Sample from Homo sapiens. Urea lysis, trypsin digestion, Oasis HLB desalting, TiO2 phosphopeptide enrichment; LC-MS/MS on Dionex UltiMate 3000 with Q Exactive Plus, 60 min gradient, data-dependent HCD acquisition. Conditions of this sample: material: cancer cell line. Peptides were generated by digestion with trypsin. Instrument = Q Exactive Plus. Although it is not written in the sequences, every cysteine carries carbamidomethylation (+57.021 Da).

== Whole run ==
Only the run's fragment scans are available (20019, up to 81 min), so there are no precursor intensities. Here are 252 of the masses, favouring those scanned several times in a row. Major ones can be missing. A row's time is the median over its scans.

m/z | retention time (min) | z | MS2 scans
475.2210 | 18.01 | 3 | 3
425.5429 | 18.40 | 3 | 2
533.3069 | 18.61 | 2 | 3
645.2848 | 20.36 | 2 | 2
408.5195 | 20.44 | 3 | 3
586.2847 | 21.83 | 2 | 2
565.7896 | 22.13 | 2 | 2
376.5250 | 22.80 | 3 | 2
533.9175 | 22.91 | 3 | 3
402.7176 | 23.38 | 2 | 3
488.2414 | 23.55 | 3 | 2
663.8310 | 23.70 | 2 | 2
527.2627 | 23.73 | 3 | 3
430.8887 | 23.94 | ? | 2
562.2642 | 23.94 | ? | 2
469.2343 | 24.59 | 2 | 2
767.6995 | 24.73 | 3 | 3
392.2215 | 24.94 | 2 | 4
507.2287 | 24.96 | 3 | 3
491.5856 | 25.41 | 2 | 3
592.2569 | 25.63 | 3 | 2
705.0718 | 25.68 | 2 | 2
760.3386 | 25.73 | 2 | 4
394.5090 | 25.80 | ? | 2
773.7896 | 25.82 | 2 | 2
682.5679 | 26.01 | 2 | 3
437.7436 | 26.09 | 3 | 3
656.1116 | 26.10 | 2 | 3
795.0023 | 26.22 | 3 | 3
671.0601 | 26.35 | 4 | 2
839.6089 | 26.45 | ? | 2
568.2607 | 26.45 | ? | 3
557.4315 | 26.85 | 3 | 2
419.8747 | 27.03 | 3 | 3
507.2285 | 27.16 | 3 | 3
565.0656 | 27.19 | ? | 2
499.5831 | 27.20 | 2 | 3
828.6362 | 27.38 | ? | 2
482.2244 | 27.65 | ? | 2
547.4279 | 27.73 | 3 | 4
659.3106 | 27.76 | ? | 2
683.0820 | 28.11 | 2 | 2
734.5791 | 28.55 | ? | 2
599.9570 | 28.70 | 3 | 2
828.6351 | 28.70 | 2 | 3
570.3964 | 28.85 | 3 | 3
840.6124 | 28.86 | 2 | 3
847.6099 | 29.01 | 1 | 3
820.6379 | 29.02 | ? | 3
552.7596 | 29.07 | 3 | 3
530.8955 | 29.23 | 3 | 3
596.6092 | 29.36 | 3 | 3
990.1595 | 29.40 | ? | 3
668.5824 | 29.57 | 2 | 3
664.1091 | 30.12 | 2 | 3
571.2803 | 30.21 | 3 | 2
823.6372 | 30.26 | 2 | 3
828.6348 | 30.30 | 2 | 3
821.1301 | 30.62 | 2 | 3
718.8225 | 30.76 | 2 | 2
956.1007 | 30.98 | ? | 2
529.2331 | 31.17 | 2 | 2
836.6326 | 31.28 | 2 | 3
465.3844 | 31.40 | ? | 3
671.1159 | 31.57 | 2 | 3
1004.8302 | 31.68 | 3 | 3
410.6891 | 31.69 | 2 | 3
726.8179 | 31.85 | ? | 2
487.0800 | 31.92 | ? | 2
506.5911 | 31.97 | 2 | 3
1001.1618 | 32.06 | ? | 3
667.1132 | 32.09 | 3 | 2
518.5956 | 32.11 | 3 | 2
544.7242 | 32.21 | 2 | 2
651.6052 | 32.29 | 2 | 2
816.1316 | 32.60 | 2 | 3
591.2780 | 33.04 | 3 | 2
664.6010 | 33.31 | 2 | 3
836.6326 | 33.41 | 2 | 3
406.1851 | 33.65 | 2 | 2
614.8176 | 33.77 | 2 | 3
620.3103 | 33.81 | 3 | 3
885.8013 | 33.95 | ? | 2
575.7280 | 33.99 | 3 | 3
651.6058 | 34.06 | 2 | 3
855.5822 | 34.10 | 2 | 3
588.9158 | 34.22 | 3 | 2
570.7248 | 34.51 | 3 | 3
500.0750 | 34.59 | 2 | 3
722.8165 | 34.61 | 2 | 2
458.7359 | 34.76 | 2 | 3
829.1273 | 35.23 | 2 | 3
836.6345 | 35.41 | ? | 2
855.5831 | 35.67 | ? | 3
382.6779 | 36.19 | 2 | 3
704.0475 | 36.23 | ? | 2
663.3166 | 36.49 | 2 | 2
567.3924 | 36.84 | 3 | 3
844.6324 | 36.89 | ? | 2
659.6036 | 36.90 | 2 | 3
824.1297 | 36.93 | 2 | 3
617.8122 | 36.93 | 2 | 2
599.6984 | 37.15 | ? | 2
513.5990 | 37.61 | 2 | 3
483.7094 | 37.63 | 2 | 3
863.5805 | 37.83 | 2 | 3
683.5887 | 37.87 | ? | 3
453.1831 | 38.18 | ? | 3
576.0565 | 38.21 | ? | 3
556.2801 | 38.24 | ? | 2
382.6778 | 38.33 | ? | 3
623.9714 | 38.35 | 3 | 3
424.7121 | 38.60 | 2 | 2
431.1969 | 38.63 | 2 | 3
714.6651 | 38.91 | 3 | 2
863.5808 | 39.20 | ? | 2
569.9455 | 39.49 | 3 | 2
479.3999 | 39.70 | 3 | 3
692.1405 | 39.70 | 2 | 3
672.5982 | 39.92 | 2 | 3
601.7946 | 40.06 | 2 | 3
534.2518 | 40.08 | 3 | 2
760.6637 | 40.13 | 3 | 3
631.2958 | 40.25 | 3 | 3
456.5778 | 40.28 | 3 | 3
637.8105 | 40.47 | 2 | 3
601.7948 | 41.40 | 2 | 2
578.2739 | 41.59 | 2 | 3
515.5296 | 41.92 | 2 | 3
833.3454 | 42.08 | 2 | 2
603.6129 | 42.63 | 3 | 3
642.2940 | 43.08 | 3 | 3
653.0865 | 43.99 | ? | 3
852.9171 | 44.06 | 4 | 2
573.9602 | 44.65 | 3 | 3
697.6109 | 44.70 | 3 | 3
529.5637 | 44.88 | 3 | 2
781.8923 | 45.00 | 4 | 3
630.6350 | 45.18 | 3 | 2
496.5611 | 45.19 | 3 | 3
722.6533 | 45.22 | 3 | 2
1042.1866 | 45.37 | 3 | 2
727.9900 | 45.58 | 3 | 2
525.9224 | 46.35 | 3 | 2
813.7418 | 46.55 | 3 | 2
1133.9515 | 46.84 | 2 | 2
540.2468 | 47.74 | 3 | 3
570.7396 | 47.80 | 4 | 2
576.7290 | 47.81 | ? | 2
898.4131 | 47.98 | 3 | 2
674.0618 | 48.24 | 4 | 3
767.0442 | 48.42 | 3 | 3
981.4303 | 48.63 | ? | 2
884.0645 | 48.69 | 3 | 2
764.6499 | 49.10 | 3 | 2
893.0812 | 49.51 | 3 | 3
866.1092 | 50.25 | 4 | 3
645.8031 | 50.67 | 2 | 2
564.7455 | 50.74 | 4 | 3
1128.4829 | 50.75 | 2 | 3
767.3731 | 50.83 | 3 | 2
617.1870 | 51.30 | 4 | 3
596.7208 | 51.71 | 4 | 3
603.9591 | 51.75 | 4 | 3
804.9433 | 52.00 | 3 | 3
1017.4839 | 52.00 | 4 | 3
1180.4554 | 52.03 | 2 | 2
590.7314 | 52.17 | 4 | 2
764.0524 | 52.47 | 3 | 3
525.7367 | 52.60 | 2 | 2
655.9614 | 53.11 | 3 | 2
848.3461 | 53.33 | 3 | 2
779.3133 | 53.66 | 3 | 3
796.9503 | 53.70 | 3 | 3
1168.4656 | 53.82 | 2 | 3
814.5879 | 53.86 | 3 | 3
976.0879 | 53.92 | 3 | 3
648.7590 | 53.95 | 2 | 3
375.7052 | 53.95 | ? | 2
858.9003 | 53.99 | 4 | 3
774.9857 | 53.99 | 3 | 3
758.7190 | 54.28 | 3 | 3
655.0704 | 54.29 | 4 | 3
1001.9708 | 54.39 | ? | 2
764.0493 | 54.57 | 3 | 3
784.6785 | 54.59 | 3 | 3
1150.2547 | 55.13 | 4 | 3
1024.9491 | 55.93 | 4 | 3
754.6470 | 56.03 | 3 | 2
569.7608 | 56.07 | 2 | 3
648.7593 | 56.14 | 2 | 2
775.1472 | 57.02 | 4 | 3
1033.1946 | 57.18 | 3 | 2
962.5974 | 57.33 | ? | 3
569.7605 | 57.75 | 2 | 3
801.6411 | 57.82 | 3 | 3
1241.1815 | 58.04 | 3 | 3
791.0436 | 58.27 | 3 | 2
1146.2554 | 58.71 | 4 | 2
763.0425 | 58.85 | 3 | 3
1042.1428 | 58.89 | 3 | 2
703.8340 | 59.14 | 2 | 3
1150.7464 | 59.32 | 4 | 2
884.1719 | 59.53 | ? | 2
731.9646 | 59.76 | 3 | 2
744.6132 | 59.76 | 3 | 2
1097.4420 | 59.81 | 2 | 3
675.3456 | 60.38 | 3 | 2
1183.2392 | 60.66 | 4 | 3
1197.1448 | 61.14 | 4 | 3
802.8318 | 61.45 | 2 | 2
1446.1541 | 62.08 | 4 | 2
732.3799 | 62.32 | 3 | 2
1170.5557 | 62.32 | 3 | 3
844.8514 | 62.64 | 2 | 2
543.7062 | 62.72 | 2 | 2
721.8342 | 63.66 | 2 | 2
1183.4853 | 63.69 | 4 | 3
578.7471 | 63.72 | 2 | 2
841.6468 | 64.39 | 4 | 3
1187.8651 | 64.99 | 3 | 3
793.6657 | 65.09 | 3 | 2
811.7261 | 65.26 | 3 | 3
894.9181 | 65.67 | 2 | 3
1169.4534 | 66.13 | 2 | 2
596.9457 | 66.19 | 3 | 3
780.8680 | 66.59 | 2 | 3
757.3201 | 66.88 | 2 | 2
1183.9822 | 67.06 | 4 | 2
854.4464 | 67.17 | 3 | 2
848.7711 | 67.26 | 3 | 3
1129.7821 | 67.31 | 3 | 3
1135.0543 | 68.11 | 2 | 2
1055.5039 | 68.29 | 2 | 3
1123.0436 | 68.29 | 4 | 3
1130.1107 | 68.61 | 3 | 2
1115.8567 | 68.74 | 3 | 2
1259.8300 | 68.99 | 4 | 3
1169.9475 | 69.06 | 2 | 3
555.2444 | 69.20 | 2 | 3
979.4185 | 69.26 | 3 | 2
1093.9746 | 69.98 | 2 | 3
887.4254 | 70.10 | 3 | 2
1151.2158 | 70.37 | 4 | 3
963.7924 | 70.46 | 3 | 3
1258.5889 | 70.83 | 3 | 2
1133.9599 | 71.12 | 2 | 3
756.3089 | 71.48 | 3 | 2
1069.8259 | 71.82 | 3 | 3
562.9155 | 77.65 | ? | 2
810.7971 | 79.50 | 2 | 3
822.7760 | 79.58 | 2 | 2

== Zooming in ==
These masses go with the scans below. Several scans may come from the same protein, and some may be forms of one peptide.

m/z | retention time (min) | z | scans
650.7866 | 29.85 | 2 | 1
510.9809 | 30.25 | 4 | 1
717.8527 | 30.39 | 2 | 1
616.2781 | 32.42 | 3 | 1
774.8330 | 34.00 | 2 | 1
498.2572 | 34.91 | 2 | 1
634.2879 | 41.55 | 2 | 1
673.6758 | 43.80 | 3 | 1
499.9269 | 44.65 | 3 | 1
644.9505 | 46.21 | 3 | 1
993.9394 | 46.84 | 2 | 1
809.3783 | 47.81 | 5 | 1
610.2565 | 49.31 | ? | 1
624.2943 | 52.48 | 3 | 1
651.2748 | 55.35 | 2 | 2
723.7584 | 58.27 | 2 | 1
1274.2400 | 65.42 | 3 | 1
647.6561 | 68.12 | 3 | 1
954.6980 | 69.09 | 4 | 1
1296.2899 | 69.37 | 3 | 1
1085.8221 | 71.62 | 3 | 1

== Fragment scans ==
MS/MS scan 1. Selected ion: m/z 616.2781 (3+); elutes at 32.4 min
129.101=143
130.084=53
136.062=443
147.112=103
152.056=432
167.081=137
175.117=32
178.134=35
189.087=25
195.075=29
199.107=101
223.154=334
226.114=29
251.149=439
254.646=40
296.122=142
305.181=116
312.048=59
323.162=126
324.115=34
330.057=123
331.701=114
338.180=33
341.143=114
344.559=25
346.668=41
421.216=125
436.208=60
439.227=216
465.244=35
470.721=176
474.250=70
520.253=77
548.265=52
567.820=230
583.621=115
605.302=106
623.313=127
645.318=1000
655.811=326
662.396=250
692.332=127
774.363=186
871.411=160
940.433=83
Ions assigned:
645.318: y6
251.149: b2
223.154: a2
655.811: y13-98^2
439.227: b4
774.363: y7
470.721: y9-98^2
871.411: y8
129.101: y1-18
692.332: b7-18
623.313: b6
323.162: y6^2
421.216: b4-18
305.181: y3
583.621: precursor-98^3
341.143: int PQD
605.302: b6-18
147.112: y1
199.107: int TP
940.433: y9-98
520.253: y10-98^2
436.208: y8^2
130.084: y1-17
548.265: y5
346.668: b7-18^2
338.180: b3
189.087: int ST
Hits:
1) HLSTPSSVS[Phospho]PEPQDSAK: 0.98
Source protein: Isoform 2 of Rho guanine nucleotide exchange factor 12 (ARHGEF12, Q9NZN5-2) (or a close relative)

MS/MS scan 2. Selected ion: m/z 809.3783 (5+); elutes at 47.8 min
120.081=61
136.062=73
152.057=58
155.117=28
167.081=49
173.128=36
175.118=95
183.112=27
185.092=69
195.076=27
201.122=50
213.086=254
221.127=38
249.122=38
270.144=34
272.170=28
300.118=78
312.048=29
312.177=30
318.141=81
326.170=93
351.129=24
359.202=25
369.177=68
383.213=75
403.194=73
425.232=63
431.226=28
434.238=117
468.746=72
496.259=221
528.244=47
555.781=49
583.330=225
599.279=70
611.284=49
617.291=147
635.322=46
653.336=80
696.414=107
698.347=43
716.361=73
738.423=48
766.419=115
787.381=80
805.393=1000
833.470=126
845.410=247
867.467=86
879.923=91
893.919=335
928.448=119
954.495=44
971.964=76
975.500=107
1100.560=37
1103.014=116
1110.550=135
Ions assigned:
805.393: b16-18^2
213.086: int PD
845.410: y14^2
583.330: y5
1110.550: b11-18
833.470: y7
928.448: y16-98^2
434.238: b8^2
1103.014: y19-98^2
766.419: b7
696.414: y6
175.118: y1
326.170: int PDI
879.923: y15-98^2
867.467: b8
653.336: b6
300.118: int SPD
971.964: y17-98^2
383.213: y3
468.746: b9-18^2
185.092: int PS
425.232: b8-18^2
120.081: imm. F
201.122: int SL
167.081: int PS-18
555.781: b11-18^2
738.423: a7
635.322: b6-18
954.495: b9
173.128: int SL-28
312.177: y2
183.112: int SL-18
Hits:
1) RPPSQSLTSSSLSSPDIFDSPS[Phospho]PEEDKEEHISLAHR: 0.90
Source protein: SH3 domain-containing kinase-binding protein 1 (SH3KBP1, Q96B97)

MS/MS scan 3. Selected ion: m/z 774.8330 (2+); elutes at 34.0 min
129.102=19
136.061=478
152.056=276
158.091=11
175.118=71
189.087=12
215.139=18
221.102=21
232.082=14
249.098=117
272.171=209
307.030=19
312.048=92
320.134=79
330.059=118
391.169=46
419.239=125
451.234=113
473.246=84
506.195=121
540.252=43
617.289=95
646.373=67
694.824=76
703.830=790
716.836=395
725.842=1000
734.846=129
Ions assigned:
725.842: precursor-98^2
419.239: y3
506.195: b5
249.098: b2
473.246: y8-98^2
320.134: b3
175.118: y1
646.373: y5
391.169: b4
221.102: a2
158.091: y1-17
Hits:
1) [Gln->pyro-Glu]-QHAADT[Phospho]SEARPFR: 0.50
2) [Gln->pyro-Glu]-QHAADTS[Phospho]EARPFR: 0.45
Too few site-determining ions to place the modification firmly.
Source protein: SPATS2-like protein (SPATS2L, Q9NUQ6)

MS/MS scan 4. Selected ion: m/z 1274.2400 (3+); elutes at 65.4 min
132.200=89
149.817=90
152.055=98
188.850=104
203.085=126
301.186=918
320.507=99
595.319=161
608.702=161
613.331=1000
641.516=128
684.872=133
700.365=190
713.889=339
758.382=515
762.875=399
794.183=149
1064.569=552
Ions assigned:
613.331: y7
301.186: y3
1064.569: y12
762.875: y16^2
713.889: y16-98^2
700.365: y8
595.319: y7-18
203.085: b2
Hits:
1) AMVADNSLYDPES[Phospho]PVTPSTPGSPPVS[Phospho]PGPLSPGGTPGK: 0.20
2) AMVADNSLYDPESPVT[Phospho]PSTPGSPPVS[Phospho]PGPLSPGGTPGK: 0.10
3) AMVADNSLYDPESPVTPST[Phospho]PGSPPVS[Phospho]PGPLSPGGTPGK: 0.10
4) AMVADNS[Phospho]LYDPESPVTPSTPGSPPVS[Phospho]PGPLSPGGTPGK: 0.05
Too few site-determining ions to place the modification firmly.
Source protein: RELT-like protein 1 (RELL1, Q8IUW5), if the peptide is right

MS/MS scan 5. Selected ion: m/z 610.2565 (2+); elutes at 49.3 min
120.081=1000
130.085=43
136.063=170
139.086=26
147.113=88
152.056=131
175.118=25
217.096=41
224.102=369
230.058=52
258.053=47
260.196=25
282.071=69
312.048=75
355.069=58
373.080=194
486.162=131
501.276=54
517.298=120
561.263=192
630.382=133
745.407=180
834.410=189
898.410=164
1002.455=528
Ions assigned:
120.081: imm. F
561.263: precursor-98^2
745.407: y6
630.382: y5
517.298: y4
147.113: y1
130.085: y1-17
217.096: b2-98
260.196: y2
Hits:
1) FS[Phospho]CDIEQLK: 0.99
Source protein: SPATS2-like protein (SPATS2L, Q9NUQ6)

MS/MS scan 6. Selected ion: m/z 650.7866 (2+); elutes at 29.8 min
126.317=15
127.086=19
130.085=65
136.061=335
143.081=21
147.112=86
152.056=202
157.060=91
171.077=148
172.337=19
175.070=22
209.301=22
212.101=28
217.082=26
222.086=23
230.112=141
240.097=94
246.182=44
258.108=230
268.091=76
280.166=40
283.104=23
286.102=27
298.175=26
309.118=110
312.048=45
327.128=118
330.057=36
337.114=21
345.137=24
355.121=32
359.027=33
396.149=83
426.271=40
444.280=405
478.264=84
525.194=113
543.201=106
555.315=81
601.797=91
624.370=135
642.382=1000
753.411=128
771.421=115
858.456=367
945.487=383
Ions assigned:
642.382: y6
444.280: y4
945.487: y9
858.456: y8
258.108: b3-98
624.370: y6-18
753.411: y7-18
771.421: y7
157.060: b2-98
601.797: precursor-98^2
147.112: y1
130.085: y1-17
246.182: y2
280.166: int PTV-18
426.271: y4-18
298.175: int PTV
217.082: int SE
345.137: b4-98
175.070: int SS
Hits:
1) S[Phospho]STSSEPTPTVK: 0.50
2) SS[Phospho]TSSEPTPTVK: 0.45
Too few site-determining ions to place the modification firmly.
Source protein: Cytospin-A (SPECC1L, Q69YQ0)

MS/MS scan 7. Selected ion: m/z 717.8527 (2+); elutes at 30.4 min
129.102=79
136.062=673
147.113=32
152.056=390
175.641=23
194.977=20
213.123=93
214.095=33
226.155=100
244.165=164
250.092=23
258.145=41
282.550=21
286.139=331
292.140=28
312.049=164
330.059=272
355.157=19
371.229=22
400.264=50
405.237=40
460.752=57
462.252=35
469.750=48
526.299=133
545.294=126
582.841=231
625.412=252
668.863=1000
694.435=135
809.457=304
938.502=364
Ions assigned:
668.863: precursor-98^2
938.502: y8-98
286.139: b3
809.457: y7-98
625.412: y5
582.841: y10-98^2
244.165: y2
694.435: y6-98
526.299: y9-98^2
226.155: y2-18
129.102: y1-18
400.264: y3
469.750: y8-98^2
258.145: a3
405.237: y7-98^2
147.113: y1
Hits:
1) GDLLEDS[Phospho]PKRPK: 0.99
Source protein: Hepatoma-derived growth factor (HDGF, P51858)

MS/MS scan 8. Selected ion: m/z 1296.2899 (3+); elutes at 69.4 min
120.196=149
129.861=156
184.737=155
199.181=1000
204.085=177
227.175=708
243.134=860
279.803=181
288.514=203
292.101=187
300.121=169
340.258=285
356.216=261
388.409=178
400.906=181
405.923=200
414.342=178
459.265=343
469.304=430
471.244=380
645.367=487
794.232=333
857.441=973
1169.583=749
Ions assigned:
199.181: a2
857.441: y9
243.134: int LE
1169.583: y13-98
227.175: b2
645.367: y7
469.304: b4
471.244: int LELD
459.265: y5
340.258: b3
356.216: int ILE
300.121: int PDS
Hits:
1) LILELDPTFEPIPTHM[Oxidation]NALGSQANGSVS[Phospho]PDSVGGGLR selected as M+1: 0.45
2) LILELDPTFEPIPTHM[Oxidation]NALGSQANGS[Phospho]VSPDSVGGGLR selected as M+1: 0.10
Too few site-determining ions to place the modification firmly.
Source protein: Tensin-3 (TNS3, Q68CZ2), if the peptide is right

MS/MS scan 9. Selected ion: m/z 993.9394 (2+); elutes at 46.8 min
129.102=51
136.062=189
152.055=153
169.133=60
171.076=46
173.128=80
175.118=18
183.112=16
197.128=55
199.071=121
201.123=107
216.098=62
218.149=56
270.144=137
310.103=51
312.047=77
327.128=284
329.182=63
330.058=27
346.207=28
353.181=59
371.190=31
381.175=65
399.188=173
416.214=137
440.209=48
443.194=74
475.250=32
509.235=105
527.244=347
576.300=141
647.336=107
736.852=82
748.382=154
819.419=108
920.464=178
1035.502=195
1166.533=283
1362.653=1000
Ions assigned:
1362.653: y13
527.244: b5-98
1166.533: y11
1035.502: y10
920.464: y9
399.188: b4-98
748.382: y7
576.300: y5
270.144: b3-98
819.419: y8
201.123: b2
647.336: y6
736.852: y14-18^2
173.128: a2
443.194: int PVMD
329.182: y3-17
169.133: int PV-28
218.149: y2
197.128: int PV
129.102: y1-18
475.250: y4
346.207: y3
183.112: b2-18
Hits:
1) SLS[Phospho]EQPVMDTATATEQAK: 0.95
Source protein: Negative elongation factor E (NELFE, P18615)

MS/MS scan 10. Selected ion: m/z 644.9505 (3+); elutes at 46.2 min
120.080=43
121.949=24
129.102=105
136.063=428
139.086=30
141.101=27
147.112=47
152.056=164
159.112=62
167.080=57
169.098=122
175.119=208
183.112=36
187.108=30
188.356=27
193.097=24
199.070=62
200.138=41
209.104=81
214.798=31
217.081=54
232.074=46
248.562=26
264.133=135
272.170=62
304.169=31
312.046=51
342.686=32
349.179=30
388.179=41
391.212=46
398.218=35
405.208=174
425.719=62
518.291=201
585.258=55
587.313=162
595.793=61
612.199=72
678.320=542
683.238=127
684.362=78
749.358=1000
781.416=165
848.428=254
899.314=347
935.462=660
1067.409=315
Ions assigned:
749.358: y6
935.462: y8
678.320: y5
899.314: b9
1067.409: b11-18
848.428: y7
175.119: y1
518.291: y4
405.208: y3
169.098: b2-17
209.104: b5^2
159.112: int VS-28
585.258: b7-18
232.074: int AC
388.179: y3-17
187.108: int VS
Hits:
1) KGSSGN[Deamidated]AS[Phospho]EVSVACLTER: 0.90
Source protein: Cytospin-A (SPECC1L, Q69YQ0)

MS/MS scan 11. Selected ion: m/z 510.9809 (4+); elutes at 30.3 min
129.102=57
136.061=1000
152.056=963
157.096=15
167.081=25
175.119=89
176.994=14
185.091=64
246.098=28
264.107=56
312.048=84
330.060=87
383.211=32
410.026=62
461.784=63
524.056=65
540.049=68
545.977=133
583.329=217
Ions assigned:
583.329: y5
175.119: y1
185.091: b2
383.211: y3
167.081: b2-18
157.096: a2
Hits:
1) SPS[Phospho]PEEDKEEHISLAHR: 0.50
2) S[Phospho]PSPEEDKEEHISLAHR: 0.20
Too few site-determining ions to place the modification firmly.
Source protein: SH3 domain-containing kinase-binding protein 1 (SH3KBP1, Q96B97), if the peptide is right

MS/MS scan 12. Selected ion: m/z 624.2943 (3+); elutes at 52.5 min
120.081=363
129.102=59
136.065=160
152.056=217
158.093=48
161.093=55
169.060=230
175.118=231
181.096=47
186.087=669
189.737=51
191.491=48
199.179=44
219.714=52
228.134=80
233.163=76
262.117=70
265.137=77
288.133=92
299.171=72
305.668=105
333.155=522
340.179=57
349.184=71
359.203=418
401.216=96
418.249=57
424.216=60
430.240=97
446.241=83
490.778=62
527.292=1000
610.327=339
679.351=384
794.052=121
Ions assigned: nothing assigned
Hits: no reliable match

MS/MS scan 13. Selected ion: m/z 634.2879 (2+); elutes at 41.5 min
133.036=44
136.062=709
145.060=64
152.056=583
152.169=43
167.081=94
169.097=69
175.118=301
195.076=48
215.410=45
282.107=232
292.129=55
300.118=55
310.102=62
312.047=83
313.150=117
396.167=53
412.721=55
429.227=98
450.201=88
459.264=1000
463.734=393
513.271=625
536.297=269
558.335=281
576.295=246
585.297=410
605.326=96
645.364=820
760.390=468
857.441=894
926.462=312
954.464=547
Ions assigned:
459.264: y5
857.441: y9
645.364: y7
513.271: y11-98^2
760.390: y8
585.297: precursor-98^2
463.734: y10-98^2
926.462: y10-98
175.118: y1
558.335: y6
282.107: int PDS-18
313.150: b4-98
429.227: y9^2
145.060: b2
300.118: int PDS
Hits:
1) GSVS[Phospho]PDSVGGGLR: 0.99
Source protein: Tensin-3 (TNS3, Q68CZ2)

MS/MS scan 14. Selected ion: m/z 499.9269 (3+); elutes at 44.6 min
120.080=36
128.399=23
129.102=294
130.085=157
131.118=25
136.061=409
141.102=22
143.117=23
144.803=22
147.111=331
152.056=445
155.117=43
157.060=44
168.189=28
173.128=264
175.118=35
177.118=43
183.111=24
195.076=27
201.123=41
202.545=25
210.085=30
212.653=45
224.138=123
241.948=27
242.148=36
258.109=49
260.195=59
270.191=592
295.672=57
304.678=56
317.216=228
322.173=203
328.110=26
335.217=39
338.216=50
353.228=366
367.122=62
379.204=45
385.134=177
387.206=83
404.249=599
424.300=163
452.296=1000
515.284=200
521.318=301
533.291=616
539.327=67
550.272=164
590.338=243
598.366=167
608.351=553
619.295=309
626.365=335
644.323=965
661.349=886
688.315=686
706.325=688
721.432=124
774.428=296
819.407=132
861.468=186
Ions assigned:
452.296: b4-98
644.323: y6-17
661.349: y6
706.325: b6-18
533.291: y5
404.249: y4
270.191: b2
353.228: b3-98
626.365: b6-98
147.111: y1
619.295: b5-18
774.428: y7
129.102: y1-18
173.128: int SL-28
317.216: y3
322.173: y6-18^2
515.284: y5-18
861.468: y8
550.272: b4
130.085: y1-17
819.407: b7-18
539.327: b5-98
260.195: y2
258.109: int QE
379.204: y7-17^2
177.118: b3-98^2
201.123: int SL
242.148: int LQ
183.111: int SL-18
Hits:
1) RLT[Phospho]VSSLQESGLK: 0.99
Source protein: Filamin-A (FLNA, P21333)

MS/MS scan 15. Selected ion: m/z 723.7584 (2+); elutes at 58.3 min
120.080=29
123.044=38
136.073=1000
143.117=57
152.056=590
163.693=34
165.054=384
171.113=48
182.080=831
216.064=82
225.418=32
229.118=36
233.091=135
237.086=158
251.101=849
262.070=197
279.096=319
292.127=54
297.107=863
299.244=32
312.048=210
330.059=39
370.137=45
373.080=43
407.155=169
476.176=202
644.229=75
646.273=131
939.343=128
Ions assigned:
136.073: imm. Y
297.107: y2
251.101: a2
182.080: y1
279.096: b2
407.155: b3
939.343: b8-98
143.117: int GI-28
292.127: int YQ
171.113: int GI
229.118: int ID
Hits:
1) DYQYS[Phospho]DQGIDY: 0.95
Source protein: Calponin-3 (CNN3, Q15417)

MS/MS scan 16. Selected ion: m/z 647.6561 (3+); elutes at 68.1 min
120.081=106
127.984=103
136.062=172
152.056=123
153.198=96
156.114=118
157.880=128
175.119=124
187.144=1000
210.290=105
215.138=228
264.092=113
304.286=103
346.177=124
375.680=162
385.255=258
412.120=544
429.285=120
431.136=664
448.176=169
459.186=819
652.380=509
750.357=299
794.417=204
Ions assigned:
187.144: a2
652.380: y6-98
750.357: y6
385.255: y3
215.138: b2
375.680: y6^2
175.119: y1
346.177: b3
120.081: imm. F
Hits:
1) TIMVLFADQATPTS[Phospho]PIR: 0.75
2) TIMVLFADQATPT[Phospho]SPIR: 0.10
Too few site-determining ions to place the modification firmly.
Source protein: Filamin-A (FLNA, P21333)

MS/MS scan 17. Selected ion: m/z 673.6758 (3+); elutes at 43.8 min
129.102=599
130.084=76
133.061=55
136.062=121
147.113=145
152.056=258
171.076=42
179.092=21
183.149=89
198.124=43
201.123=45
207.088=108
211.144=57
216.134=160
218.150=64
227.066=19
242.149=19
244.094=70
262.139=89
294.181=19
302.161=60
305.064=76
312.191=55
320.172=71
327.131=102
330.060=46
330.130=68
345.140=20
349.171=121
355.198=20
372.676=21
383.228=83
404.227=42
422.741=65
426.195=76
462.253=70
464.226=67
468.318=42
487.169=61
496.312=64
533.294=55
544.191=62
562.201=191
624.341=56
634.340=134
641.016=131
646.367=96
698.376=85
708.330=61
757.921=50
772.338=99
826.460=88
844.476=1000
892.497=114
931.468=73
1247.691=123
Ions assigned:
844.476: y8
129.102: y1-18
562.201: b5
216.134: int SK
147.113: y1
634.340: y6
641.016: precursor-98^3
1247.691: y12
349.171: y3
892.497: y18-98^2
207.088: b2-98
772.338: b7
183.149: int PI-28
262.139: y2
826.460: y8-18
383.228: int PLTA
305.064: b2
130.084: y1-17
320.172: b3-98
462.253: y4
330.130: b6^2
464.226: b5-98
422.741: y8^2
496.312: int PLTAL
544.191: b5-18
487.169: b4-18
211.144: int PI
624.341: y12^2
533.294: y5
312.191: int PLT
757.921: y15^2
201.123: int IS
198.124: int SK-18
355.198: int ISGP
294.181: int PLT-18
Hits:
1) HS[Phospho]ISGPISTSKPLTALSDK: 0.99
Source protein: Cytospin-A (SPECC1L, Q69YQ0)

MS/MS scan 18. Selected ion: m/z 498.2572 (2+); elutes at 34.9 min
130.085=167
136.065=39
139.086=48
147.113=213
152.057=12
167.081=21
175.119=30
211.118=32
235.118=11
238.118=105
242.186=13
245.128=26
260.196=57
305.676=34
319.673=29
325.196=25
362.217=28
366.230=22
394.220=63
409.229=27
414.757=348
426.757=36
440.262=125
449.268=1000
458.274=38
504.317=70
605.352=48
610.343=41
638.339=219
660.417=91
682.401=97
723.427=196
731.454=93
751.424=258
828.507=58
Ions assigned:
449.268: precursor-98^2
414.757: y7^2
751.424: b7-98
638.339: b6-98
147.113: y1
130.085: y1-17
238.118: b3-98
682.401: int PARPFL
731.454: y6
660.417: y5
504.317: y4
394.220: b4-98
828.507: y7
260.196: y2
319.673: b6-98^2
245.128: int PF
325.196: int PAR
366.230: y6^2
167.081: b2-98
242.186: y2-18
Hits:
1) S[Phospho]PARPFLK: 0.99
Source protein: Microtubule cross-linking factor 1 (MTCL1, Q9Y4B5)

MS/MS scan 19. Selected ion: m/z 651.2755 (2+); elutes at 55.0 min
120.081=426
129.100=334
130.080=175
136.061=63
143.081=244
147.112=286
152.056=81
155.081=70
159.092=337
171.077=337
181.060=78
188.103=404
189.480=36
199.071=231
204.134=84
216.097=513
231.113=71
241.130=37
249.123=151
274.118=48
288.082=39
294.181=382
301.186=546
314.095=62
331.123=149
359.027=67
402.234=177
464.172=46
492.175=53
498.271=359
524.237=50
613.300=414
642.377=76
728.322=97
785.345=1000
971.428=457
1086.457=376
Ions assigned:
216.097: b2
971.428: y8
188.103: a2
1086.457: y9
129.100: y1-18
147.112: y1
199.071: b2-17
331.123: b3
204.134: y2
314.095: b3-17
Hits:
1) SQDS[Phospho]MINIEGK: 0.60
Source protein: Zinc finger protein 235 (ZNF235, Q14590), if the peptide is right

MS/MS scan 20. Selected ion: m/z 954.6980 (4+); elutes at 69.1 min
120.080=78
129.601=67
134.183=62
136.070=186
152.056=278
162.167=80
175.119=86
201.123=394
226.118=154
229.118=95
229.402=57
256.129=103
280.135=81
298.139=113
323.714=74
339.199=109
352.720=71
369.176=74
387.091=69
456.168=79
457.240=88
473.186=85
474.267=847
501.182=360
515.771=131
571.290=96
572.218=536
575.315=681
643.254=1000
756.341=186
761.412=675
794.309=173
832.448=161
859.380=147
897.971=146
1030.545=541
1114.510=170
Ions assigned:
474.267: y4
575.315: y5
761.412: y7
1030.545: y10
201.123: a2
1114.510: b12
832.448: y8
226.118: int PQ
859.380: b9
298.139: b3-18
256.129: int ASP
571.290: int PASLMA
229.118: b2
457.240: y4-17
175.119: y1
369.176: b4-18
Hits:
1) DISAQEGASPASLMAMGTTSPQLSLSSS[Phospho]PTASVTPTTR: 0.25
2) DISAQEGASPASLMAMGTTS[Phospho]PQLSLSSSPTASVTPTTR: 0.10
3) DISAQEGASPASLMAMGTTSPQLSLS[Phospho]SSPTASVTPTTR: 0.10
Too few site-determining ions to place the modification firmly.
Source protein: Cytospin-A (SPECC1L, Q69YQ0), if the peptide is right

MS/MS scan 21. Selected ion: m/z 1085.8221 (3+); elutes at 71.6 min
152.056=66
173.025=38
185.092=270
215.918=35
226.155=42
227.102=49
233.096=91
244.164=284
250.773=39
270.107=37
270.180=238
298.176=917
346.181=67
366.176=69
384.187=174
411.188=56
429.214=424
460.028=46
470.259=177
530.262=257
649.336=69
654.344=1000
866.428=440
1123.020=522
Ions assigned:
654.344: y6
298.176: b3
1123.020: y23-98^2
866.428: y8
429.214: b4
244.164: y2
185.092: b2
530.262: b5
270.180: a3
470.259: y4
384.187: int PGTGA
233.096: int MT
346.181: int LMT
411.188: int PSPE
227.102: int PE
226.155: y2-18
270.107: int PGD
Hits:
1) [Acetyl]-AALMTPGTGAPPAPGDFSGEGS[Phospho]QGLPDPSPEPK: 0.60
2) [Acetyl]-AALMTPGTGAPPAPGDFS[Phospho]GEGSQGLPDPSPEPK: 0.25
Too few site-determining ions to place the modification firmly.
Source protein: Thymidine phosphorylase (TYMP, P19971)

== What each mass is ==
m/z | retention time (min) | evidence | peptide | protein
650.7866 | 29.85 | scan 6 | S[Phospho]STSSEPTPTVK (site uncertain) | SPECC1L
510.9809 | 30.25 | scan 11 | SPS[Phospho]PEEDKEEHISLAHR (only a guess) | SH3KBP1, if the peptide is right
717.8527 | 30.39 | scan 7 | GDLLEDS[Phospho]PKRPK | HDGF
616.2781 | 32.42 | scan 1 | HLSTPSSVS[Phospho]PEPQDSAK | ARHGEF12 (or a close relative)
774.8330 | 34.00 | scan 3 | [Gln->pyro-Glu]-QHAADT[Phospho]SEARPFR (site uncertain) | SPATS2L
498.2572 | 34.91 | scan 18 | S[Phospho]PARPFLK | MTCL1
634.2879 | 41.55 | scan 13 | GSVS[Phospho]PDSVGGGLR | TNS3
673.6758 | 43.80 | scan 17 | HS[Phospho]ISGPISTSKPLTALSDK | SPECC1L
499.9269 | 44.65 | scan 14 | RLT[Phospho]VSSLQESGLK | FLNA
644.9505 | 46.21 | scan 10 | KGSSGN[Deamidated]AS[Phospho]EVSVACLTER | SPECC1L
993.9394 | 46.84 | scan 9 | SLS[Phospho]EQPVMDTATATEQAK | NELFE
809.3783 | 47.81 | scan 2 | RPPSQSLTSSSLSSPDIFDSPS[Phospho]PEEDKEEHISLAHR | SH3KBP1
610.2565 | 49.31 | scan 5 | FS[Phospho]CDIEQLK | SPATS2L
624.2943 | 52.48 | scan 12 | no label | -
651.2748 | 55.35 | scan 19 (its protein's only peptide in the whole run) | SQDS[Phospho]MINIEGK (uncertain) | ZNF235, if the peptide is right (rests on one peptide)
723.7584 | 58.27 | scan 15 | DYQYS[Phospho]DQGIDY | CNN3
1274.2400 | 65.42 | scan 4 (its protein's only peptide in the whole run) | AMVADNSLYDPES[Phospho]PVTPSTPGSPPVS[Phospho]PGPLSPGGTPGK (only a guess) | RELL1, if the peptide is right (rests on one peptide)
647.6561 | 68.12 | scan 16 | TIMVLFADQATPTS[Phospho]PIR (site uncertain) | FLNA
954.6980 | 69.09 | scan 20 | DISAQEGASPASLMAMGTTSPQLSLSSS[Phospho]PTASVTPTTR (only a guess) | SPECC1L, if the peptide is right
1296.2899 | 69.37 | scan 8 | LILELDPTFEPIPTHM[Oxidation]NALGSQANGSVS[Phospho]PDSVGGGLR selected as M+1 (only a guess) | TNS3, if the peptide is right
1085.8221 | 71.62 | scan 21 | [Acetyl]-AALMTPGTGAPPAPGDFSGEGS[Phospho]QGLPDPSPEPK (site uncertain) | TYMP

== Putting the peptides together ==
- Scans 3 and 5: 2 peptides of SPATS2-like protein (SPATS2L, Q9NUQ6). These scans cover residues 337-345 and 512-524 of its 558 residues.
- Scans 6, 10 and 17: 3 peptides of Cytospin-A (SPECC1L, Q69YQ0). These scans cover residues 382-399, 831-842 and 886-904 of its 1117 residues. Scan 20 may belong here too.
- Scans 14 and 16: 2 peptides of Filamin-A (FLNA, P21333). These scans cover residues 847-863 and 2334-2346 of its 2647 residues.